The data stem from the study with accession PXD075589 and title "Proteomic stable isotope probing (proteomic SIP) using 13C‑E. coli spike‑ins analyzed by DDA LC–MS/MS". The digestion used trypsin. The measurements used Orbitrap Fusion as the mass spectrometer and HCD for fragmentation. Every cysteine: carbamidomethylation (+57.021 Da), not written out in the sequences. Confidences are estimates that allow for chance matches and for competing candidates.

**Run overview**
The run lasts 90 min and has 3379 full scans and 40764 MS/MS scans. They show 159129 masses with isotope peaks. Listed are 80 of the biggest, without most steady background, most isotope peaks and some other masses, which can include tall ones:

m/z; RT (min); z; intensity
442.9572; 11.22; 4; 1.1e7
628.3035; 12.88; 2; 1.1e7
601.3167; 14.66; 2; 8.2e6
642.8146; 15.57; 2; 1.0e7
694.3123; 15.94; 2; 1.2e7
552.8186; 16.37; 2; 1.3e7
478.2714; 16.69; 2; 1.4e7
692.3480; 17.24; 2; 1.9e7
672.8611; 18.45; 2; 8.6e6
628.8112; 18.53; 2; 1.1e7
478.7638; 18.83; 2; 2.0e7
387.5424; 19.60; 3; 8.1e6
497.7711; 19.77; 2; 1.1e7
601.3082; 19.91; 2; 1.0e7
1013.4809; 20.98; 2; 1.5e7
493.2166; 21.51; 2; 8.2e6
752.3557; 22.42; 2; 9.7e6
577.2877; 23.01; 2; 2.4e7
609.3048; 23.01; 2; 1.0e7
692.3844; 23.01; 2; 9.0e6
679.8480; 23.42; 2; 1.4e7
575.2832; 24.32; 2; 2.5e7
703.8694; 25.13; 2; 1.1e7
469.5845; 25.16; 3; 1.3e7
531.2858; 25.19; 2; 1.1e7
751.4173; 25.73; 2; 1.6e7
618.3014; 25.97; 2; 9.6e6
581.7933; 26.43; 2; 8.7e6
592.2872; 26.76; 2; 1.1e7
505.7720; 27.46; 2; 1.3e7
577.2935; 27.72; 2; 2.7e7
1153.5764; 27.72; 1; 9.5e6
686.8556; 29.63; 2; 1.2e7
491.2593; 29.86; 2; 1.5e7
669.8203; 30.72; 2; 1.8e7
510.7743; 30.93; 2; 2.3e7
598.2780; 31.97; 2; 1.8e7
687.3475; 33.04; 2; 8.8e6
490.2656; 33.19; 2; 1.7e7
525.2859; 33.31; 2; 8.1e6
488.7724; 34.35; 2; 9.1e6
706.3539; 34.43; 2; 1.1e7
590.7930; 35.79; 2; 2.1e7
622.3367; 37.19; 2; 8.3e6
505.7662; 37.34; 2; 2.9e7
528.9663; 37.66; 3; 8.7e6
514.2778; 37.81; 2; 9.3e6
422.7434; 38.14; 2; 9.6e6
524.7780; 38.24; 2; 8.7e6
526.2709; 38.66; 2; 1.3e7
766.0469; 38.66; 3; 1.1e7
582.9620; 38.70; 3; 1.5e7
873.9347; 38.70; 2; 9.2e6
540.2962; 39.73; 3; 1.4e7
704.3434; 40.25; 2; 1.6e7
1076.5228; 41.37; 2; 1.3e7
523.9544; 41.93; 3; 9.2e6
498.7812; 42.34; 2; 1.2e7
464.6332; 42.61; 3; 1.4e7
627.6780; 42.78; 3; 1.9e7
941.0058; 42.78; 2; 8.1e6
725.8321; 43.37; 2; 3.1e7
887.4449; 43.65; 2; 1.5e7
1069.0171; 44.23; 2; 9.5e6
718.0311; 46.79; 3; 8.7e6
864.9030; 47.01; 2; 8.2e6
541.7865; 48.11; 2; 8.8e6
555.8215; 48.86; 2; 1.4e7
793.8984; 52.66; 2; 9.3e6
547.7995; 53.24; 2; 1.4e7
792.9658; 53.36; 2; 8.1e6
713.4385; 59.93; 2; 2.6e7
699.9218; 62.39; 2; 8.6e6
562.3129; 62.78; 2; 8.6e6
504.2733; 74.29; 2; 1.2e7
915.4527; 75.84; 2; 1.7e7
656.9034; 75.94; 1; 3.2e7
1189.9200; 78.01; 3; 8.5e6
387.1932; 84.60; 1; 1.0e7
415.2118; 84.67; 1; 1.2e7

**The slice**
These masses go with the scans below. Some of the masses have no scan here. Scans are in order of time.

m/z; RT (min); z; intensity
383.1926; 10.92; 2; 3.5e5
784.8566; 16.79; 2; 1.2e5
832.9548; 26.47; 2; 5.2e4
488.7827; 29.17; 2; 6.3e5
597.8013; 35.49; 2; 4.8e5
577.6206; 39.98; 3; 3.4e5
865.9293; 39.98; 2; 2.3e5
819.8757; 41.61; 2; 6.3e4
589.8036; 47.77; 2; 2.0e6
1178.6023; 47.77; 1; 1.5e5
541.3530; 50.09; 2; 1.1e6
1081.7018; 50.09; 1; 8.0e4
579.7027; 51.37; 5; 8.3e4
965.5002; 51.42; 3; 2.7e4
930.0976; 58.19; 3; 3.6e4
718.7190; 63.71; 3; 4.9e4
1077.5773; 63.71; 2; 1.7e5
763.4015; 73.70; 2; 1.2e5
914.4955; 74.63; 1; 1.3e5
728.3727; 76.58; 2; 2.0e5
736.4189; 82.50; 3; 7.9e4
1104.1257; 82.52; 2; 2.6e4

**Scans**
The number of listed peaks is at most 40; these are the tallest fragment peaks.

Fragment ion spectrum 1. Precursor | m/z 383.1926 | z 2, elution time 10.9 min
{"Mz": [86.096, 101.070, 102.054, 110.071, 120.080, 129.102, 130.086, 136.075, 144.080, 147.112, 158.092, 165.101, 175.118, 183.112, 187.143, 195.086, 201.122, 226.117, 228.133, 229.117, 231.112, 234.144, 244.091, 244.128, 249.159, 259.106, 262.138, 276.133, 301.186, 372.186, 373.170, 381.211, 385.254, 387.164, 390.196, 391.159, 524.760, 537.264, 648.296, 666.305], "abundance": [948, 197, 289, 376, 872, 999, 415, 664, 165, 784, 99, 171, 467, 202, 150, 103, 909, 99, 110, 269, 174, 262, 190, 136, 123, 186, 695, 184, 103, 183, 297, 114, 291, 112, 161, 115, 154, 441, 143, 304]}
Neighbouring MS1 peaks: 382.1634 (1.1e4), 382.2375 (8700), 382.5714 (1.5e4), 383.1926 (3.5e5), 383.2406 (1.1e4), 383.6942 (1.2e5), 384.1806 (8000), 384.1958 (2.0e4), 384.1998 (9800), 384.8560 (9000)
Shortlist: unassigned

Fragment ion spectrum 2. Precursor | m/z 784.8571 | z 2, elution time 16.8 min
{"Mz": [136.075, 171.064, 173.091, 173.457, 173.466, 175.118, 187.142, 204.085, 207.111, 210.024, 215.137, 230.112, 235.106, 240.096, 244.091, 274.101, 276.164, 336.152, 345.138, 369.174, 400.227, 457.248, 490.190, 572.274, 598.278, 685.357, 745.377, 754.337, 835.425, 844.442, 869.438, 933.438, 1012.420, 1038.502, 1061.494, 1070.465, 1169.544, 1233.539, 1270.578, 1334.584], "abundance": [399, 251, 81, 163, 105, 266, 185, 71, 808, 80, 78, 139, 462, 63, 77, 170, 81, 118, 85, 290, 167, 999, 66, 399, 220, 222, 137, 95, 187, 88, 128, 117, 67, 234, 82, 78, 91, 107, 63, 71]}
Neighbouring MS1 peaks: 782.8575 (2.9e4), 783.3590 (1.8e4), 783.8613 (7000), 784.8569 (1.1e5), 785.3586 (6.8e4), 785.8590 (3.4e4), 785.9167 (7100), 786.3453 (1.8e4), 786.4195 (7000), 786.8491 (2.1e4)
Shortlist:
#1 AYTGDQM[+15.9949]TLDGPQR (99%)
Fragment matches: 136.075 -> imm. Y, 175.118 -> y1, 187.142 -> int TL-CO, 207.111 -> a2, 215.137 -> int TL, 235.106 -> b2, 244.091 -> int DQ, 274.101 -> int TGD, 336.152 -> b3, 400.227 -> y3, 457.248 -> y4, 490.190 -> b5-H2O, 572.274 -> y5, 685.357 -> y6, 869.438 -> y8-CH4SO, 933.438 -> y8, 1061.494 -> y9, 1169.544 -> y11-CH4SO, 1233.539 -> y11, 1334.584 -> y12

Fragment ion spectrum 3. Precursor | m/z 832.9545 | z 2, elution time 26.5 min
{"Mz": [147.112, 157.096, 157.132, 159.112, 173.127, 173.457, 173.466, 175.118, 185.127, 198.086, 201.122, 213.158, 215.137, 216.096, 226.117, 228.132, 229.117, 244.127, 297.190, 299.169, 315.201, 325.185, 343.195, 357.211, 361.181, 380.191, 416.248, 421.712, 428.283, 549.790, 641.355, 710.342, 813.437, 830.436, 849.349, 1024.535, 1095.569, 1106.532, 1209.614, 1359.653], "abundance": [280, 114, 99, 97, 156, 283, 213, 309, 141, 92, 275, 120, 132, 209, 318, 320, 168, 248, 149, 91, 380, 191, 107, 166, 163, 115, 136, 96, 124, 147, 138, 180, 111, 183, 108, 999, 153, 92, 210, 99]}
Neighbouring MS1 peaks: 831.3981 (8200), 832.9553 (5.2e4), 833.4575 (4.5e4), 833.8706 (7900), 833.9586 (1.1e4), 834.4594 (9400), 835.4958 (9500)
Shortlist:
#1 VGSVLNAPGGPTAQTPAK (99%)
Fragment matches: 147.112 -> y1, 157.096 -> b2, 201.122 -> y2-NH3, 213.158 -> int VL, 226.117 -> b3-H2O, 228.132 -> int LN, 244.127 -> b3, 297.190 -> y3-H2O, 299.169 -> int LNA, 315.201 -> y3, 325.185 -> b4-H2O, 343.195 -> b4, 357.211 -> int GSVL, 416.248 -> y4, 641.355 -> b7, 813.437 -> y8, 1024.535 -> y11, 1095.569 -> y12, 1209.614 -> y13

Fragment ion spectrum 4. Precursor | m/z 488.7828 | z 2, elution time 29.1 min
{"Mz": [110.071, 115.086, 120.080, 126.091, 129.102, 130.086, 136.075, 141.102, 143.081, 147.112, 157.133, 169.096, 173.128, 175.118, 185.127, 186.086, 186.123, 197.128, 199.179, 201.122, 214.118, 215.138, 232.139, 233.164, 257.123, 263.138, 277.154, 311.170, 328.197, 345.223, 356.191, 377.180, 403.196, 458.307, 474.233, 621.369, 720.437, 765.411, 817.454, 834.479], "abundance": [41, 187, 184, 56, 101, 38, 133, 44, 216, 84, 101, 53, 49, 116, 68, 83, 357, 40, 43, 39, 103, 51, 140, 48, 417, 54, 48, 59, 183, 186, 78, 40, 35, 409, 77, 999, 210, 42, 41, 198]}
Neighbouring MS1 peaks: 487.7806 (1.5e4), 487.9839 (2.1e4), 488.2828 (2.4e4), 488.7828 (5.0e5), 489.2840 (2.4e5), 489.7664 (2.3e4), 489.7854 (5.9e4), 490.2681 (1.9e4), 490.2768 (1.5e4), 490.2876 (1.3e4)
Shortlist:
#1 QVQYLGIR (60%)
#2 QQVYLGIR (35%)
Fragment matches under the best match: 136.075 -> imm. Y, 175.118 -> y1, 328.197 -> a3, 345.223 -> y3, 356.191 -> b3, 458.307 -> y4, 621.369 -> y5

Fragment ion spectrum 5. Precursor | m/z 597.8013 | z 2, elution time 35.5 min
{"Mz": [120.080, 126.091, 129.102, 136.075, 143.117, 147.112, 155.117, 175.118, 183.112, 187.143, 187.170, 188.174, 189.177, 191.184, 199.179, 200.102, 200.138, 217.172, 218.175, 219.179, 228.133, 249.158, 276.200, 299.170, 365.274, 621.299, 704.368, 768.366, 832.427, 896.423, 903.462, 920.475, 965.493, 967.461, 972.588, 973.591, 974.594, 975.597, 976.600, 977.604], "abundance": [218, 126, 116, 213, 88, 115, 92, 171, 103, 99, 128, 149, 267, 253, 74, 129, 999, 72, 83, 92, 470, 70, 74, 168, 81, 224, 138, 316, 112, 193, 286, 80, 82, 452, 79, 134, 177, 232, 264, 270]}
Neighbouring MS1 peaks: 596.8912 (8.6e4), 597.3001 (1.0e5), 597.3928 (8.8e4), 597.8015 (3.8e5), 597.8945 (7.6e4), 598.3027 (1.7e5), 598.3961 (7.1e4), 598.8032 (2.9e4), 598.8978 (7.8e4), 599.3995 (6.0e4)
Shortlist:
#1 NIAQFGEM[+15.9949]IR (99%)
Fragment matches: 120.080 -> imm. F, 175.118 -> y1, 200.102 -> int AQ, 200.138 -> a2, 228.133 -> b2, 299.170 -> b3, 621.299 -> y5, 704.368 -> y6-CH4SO, 768.366 -> y6, 832.427 -> y7-CH4SO, 896.423 -> y7, 903.462 -> y8-CH4SO, 967.461 -> y8

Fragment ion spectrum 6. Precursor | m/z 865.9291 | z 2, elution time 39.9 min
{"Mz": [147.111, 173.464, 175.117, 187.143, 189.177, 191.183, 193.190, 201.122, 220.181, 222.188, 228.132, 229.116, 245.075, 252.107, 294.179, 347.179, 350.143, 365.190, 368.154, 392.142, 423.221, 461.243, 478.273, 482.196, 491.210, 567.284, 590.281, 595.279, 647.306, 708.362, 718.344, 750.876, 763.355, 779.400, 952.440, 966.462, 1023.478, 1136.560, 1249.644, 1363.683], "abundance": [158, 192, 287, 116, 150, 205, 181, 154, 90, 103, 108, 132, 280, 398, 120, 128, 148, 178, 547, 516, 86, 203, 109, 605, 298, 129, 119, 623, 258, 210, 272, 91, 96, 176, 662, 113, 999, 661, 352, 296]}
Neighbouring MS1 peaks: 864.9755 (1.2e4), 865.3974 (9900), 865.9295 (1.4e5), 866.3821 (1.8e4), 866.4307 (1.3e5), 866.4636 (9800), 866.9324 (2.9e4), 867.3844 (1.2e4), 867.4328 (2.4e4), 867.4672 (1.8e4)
Shortlist:
#1 TEHNLLASFAGESQAR (99%)
Fragment matches: 175.117 -> y1, 228.132 -> int NL, 252.107 -> int HN, 350.143 -> b3-H2O, 365.190 -> int HNL, 368.154 -> b3, 461.243 -> y4, 478.273 -> int HNLL, 482.196 -> b4, 567.284 -> a5, 590.281 -> y5, 595.279 -> b5, 647.306 -> y6, 708.362 -> b6, 718.344 -> y7, 750.876 -> y14(2+), 779.400 -> b7, 952.440 -> y9, 1023.478 -> y10, 1136.560 -> y11, 1249.644 -> y12, 1363.683 -> y13

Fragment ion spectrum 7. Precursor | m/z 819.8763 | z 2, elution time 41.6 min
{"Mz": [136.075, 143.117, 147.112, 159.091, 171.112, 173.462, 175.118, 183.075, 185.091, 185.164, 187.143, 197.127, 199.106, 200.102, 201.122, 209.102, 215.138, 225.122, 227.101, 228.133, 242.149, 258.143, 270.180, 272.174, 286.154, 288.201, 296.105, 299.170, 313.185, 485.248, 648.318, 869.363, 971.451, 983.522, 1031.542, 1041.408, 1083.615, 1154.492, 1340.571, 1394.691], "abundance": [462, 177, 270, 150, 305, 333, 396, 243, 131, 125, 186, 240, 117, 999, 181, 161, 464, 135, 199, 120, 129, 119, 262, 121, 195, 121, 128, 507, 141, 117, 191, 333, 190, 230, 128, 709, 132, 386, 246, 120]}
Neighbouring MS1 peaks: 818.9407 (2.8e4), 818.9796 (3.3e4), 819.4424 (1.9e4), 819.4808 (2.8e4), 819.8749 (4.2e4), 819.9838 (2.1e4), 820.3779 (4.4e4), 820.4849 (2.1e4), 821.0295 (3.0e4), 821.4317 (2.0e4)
Shortlist:
#1 AQVWLGDGYDEETR (90%)
Fragment matches: 136.075 -> imm. Y, 143.117 -> int LG-CO, 159.091 -> imm. W, 171.112 -> int LG, 175.118 -> y1, 183.075 -> b2-NH3, 200.102 -> b2, 228.133 -> int QV, 286.154 -> int VW, 299.170 -> b3, 485.248 -> b4, 869.363 -> y7, 1041.408 -> y9, 1154.492 -> y10, 1340.571 -> y11

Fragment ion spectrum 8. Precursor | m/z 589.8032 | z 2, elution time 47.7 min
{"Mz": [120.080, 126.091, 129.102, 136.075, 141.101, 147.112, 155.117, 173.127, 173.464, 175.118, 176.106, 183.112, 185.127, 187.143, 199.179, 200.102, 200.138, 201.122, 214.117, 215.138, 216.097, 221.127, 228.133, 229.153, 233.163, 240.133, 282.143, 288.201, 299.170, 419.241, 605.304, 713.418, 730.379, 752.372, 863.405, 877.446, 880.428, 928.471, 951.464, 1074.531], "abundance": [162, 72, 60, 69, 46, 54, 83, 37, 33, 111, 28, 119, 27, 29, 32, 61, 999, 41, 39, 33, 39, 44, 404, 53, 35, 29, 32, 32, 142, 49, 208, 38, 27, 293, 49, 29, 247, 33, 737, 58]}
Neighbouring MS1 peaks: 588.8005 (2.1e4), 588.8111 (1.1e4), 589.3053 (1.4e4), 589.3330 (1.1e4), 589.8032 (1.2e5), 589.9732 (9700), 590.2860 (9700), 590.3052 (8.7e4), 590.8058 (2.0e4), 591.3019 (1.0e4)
Relative to scan 5, the neutral mass is about 16.00 Da lighter. The peaks in common include scan 5's b2, b3 and y1. Shifted by that mass: scan 5's y5 to 605.304, y6 to 752.372, y7 to 880.428, y8 to 951.464.
Shortlist:
#1 NIAQFGEMIR (99%)
Fragment matches: 120.080 -> imm. F, 175.118 -> y1, 185.127 -> int IA, 200.102 -> int AQ, 200.138 -> a2, 228.133 -> b2, 282.143 -> b3-NH3, 288.201 -> y2, 299.170 -> b3, 419.241 -> y3, 605.304 -> y5, 752.372 -> y6, 863.405 -> y7-NH3, 880.428 -> y7, 951.464 -> y8

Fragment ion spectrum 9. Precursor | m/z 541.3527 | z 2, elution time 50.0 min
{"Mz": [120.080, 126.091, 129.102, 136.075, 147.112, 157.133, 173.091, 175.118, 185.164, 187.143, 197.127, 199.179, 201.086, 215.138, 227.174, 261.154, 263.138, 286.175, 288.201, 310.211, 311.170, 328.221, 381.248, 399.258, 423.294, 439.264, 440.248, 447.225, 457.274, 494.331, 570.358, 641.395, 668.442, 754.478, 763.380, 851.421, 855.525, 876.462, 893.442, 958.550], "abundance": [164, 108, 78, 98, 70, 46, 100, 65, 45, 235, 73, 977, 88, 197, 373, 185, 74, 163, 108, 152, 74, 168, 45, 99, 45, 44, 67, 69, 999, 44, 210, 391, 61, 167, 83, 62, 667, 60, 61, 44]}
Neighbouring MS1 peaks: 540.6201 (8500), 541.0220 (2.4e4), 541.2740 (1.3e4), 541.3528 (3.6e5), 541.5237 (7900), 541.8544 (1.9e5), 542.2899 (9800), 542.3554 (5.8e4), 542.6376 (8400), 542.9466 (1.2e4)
Shortlist:
#1 LITLAIPVNK (99%)
Fragment matches: 129.102 -> y1-H2O, 147.112 -> y1, 187.143 -> int IT-CO, 197.127 -> int PV, 199.179 -> a2, 215.138 -> int IT, 227.174 -> b2, 261.154 -> y2, 286.175 -> int TLA, 310.211 -> b3-H2O, 311.170 -> int PVN, 328.221 -> b3, 381.248 -> int AIPV, 399.258 -> int ITLA, 423.294 -> b4-H2O, 439.264 -> y4-H2O, 440.248 -> y4-NH3, 457.274 -> y4, 494.331 -> b5-H2O, 570.358 -> y5, 641.395 -> y6, 754.478 -> y7, 855.525 -> y8

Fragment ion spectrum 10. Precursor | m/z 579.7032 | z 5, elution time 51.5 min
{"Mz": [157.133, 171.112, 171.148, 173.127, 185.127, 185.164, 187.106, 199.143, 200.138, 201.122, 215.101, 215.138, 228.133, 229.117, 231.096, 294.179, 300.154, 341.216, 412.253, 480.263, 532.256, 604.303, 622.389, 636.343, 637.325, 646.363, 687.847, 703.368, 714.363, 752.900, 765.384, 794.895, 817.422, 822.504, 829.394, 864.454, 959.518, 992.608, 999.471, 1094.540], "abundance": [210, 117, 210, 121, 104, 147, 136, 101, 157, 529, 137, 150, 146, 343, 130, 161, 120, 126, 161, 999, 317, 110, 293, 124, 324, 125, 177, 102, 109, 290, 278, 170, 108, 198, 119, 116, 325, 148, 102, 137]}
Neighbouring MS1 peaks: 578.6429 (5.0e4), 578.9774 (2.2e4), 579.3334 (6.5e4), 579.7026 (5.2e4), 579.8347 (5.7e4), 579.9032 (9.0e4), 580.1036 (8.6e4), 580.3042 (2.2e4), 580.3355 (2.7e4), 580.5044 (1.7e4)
Shortlist:
#1 TVHGAGIEVTEIVDVTPLPHN[+0.9840]GCRPPK (90%)
Fragment matches: 171.112 -> y3(2+), 173.127 -> a2, 201.122 -> b2, 300.154 -> int GIE, 341.216 -> y3, 532.256 -> y9(2+), 636.343 -> b7, 637.325 -> y11(2+), 687.847 -> y12(2+), 714.363 -> y6, 765.384 -> b8, 794.895 -> y14(2+), 829.394 -> y7, 864.454 -> b9, 1094.540 -> b11

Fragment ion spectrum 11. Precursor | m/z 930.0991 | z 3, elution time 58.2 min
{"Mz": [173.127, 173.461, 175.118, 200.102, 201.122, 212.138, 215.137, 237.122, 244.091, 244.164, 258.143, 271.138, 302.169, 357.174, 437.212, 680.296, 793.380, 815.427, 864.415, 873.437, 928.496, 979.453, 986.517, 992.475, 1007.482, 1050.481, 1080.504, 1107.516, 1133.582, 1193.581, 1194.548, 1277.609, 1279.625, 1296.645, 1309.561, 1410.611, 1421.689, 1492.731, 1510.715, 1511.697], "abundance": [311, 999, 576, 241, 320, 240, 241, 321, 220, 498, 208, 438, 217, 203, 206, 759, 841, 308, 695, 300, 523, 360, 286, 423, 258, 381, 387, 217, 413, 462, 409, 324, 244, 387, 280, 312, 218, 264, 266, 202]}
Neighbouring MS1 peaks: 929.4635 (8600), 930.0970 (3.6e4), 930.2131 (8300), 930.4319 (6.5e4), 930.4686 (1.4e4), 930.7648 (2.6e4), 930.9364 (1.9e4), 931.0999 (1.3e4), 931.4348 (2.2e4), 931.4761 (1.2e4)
Shortlist:
#1 YTEGTYHVVNLTTDSDQALNEFDR (99%)
Fragment matches: 175.118 -> y1, 237.122 -> a2, 357.174 -> int LNE, 437.212 -> y3, 680.296 -> y5, 793.380 -> y6, 864.415 -> y7, 992.475 -> y8, 1050.481 -> b9, 1277.609 -> b11, 1309.561 -> y11, 1410.611 -> y12

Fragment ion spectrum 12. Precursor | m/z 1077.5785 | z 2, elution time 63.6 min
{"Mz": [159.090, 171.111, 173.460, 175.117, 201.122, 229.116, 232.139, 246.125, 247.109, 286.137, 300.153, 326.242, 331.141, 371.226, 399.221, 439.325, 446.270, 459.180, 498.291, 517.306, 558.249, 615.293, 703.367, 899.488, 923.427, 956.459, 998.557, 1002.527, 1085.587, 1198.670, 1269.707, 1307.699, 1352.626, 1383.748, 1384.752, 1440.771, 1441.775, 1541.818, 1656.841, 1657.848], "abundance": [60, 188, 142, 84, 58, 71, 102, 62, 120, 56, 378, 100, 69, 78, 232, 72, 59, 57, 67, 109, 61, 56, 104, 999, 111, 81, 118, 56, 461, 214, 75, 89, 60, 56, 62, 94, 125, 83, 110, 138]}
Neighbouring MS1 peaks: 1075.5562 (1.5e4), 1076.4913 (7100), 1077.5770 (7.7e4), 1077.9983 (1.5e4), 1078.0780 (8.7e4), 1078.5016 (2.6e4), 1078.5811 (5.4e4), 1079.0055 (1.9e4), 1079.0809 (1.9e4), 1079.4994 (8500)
Shortlist:
#1 GLEVVDTGNAISVPVGEATLGR (99%)
Fragment matches: 171.111 -> b2, 175.117 -> y1, 201.122 -> int IS, 229.116 -> int EV, 232.139 -> y2, 286.137 -> int VGE, 300.153 -> b3, 371.226 -> a4, 399.221 -> b4, 446.270 -> y4, 498.291 -> b5, 517.306 -> y5, 703.367 -> y7, 899.488 -> y9, 956.459 -> b10, 998.557 -> y10, 1085.587 -> y11, 1198.670 -> y12, 1269.707 -> y13, 1383.748 -> y14, 1384.752 -> y14 iso1, 1440.771 -> y15, 1441.775 -> y15 iso1, 1541.818 -> y16, 1656.841 -> y17, 1657.848 -> y17 iso1

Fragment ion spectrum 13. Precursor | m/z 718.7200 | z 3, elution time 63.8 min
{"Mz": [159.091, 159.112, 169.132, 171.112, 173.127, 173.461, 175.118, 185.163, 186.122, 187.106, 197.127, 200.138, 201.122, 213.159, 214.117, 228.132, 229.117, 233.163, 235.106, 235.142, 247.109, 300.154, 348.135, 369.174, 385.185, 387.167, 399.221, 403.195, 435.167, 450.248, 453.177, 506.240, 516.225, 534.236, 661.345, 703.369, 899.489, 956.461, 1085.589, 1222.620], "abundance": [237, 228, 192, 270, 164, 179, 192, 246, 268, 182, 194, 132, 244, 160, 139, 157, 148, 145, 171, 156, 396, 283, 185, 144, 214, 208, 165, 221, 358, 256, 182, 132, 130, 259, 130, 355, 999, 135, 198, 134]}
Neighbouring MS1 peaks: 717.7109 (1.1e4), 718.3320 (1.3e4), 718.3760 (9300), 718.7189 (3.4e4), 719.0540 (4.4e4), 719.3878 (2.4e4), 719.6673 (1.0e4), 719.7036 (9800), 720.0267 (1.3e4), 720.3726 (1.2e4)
Same neutral mass as scan 12, at another charge and at about the same time. Shared peaks include scan 12's b2, b3, b4, b10, y1, y7, y9 and y11.
Shortlist:
#1 GLEVVDTGNAISVPVGEATLGR (90%)
Fragment matches: 171.112 -> b2, 175.118 -> y1, 300.154 -> b3, 399.221 -> b4, 450.248 -> y9(2+), 703.369 -> y7, 899.489 -> y9, 956.461 -> b10, 1085.589 -> y11

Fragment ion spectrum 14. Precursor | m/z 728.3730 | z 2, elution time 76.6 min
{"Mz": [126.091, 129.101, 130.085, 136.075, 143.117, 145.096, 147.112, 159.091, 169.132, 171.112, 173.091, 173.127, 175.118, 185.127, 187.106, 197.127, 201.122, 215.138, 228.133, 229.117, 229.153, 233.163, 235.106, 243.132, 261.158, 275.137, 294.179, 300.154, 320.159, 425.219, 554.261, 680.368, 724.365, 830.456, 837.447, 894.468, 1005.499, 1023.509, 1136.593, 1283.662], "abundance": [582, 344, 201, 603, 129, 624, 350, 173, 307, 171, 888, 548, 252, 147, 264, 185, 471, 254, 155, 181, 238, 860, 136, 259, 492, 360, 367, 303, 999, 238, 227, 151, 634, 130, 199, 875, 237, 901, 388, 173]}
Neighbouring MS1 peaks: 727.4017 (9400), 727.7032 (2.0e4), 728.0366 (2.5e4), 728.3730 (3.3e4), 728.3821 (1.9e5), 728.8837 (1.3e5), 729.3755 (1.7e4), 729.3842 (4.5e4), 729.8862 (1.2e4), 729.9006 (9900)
Shortlist:
#1 SLFDYAIQELEK (90%)
Fragment matches: 129.101 -> y1-H2O, 130.085 -> y1-NH3, 136.075 -> imm. Y, 147.112 -> y1, 173.127 -> a2, 201.122 -> b2, 830.456 -> y7

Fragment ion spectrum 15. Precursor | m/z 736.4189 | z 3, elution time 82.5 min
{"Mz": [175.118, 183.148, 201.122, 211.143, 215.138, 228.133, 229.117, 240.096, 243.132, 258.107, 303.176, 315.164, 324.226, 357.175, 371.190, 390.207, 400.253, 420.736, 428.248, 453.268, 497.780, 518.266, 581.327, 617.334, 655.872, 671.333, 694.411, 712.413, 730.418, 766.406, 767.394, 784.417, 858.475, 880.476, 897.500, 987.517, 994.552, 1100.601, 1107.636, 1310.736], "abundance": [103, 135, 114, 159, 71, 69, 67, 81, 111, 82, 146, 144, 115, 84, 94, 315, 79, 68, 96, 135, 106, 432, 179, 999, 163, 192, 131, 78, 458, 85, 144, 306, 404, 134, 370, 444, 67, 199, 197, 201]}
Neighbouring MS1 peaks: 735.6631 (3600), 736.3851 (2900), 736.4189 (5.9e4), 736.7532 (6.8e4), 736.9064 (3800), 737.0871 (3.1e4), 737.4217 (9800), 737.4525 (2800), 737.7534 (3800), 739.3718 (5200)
Shortlist:
#1 ISNIQDILPLLQSIVQEGRA (99%)
Fragment matches: 183.148 -> int LP-CO, 201.122 -> b2, 211.143 -> int LP, 228.133 -> int NI, 229.117 -> int DI, 240.096 -> int QE-H2O, 258.107 -> int QE, 303.176 -> y3, 315.164 -> b3, 324.226 -> int ILP, 357.175 -> int IQD, 400.253 -> a4, 428.248 -> b4, 655.872 -> y12(2+), 671.333 -> b6, 712.413 -> y13(2+), 730.418 -> precursor-H2O(3+), 766.406 -> b7-H2O, 767.394 -> b7-NH3, 784.417 -> b7, 880.476 -> b8-NH3, 897.500 -> b8, 987.517 -> y9, 994.552 -> b9, 1100.601 -> y10, 1107.636 -> b10, 1310.736 -> y12

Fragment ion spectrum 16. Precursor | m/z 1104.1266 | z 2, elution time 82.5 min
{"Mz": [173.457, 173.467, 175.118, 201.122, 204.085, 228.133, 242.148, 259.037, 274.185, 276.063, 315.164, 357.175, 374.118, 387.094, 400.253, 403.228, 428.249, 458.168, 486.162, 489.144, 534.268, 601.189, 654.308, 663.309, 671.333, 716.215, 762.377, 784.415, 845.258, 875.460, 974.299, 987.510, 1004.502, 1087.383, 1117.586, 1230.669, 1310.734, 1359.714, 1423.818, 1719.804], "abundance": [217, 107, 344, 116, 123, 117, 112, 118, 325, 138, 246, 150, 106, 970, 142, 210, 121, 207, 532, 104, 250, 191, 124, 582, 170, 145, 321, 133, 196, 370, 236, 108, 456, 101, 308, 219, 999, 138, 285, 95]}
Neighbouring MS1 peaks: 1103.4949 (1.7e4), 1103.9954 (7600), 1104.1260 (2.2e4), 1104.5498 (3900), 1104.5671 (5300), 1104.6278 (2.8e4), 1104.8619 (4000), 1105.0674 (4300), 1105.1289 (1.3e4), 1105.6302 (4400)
The same neutral mass as scan 15, at another charge and at about the same time. Recurring here: that scan's b2, b3, b4, b6, b7, y9 and y12.
Shortlist:
#1 ISNIQDILPLLQSIVQEGRA (90%)
Fragment matches: 201.122 -> b2, 315.164 -> b3, 357.175 -> int IQD, 400.253 -> a4, 428.249 -> b4, 654.308 -> b6-NH3, 671.333 -> b6, 784.415 -> b7, 987.510 -> y9, 1310.734 -> y12, 1423.818 -> y13

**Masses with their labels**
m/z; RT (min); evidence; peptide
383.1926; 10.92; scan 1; unknown
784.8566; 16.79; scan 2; AYTGDQM[+15.9949]TLDGPQR
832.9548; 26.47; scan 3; VGSVLNAPGGPTAQTPAK
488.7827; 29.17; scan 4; QVQYLGIR (uncertain)
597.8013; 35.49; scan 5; NIAQFGEM[+15.9949]IR
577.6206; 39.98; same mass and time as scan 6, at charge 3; TEHNLLASFAGESQAR
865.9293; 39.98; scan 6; TEHNLLASFAGESQAR
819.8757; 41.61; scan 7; AQVWLGDGYDEETR
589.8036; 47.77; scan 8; NIAQFGEMIR
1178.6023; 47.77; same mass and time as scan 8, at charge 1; NIAQFGEMIR
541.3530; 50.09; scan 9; LITLAIPVNK
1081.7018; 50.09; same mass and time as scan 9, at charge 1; LITLAIPVNK
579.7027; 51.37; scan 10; TVHGAGIEVTEIVDVTPLPHN[+0.9840]GCRPPK
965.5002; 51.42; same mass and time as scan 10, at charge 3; TVHGAGIEVTEIVDVTPLPHN[+0.9840]GCRPPK
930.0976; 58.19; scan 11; YTEGTYHVVNLTTDSDQALNEFDR
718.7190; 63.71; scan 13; GLEVVDTGNAISVPVGEATLGR
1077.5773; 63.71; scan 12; GLEVVDTGNAISVPVGEATLGR
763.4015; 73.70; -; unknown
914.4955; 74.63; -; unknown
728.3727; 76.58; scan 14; SLFDYAIQELEK
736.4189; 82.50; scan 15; ISNIQDILPLLQSIVQEGRA
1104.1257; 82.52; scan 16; ISNIQDILPLLQSIVQEGRA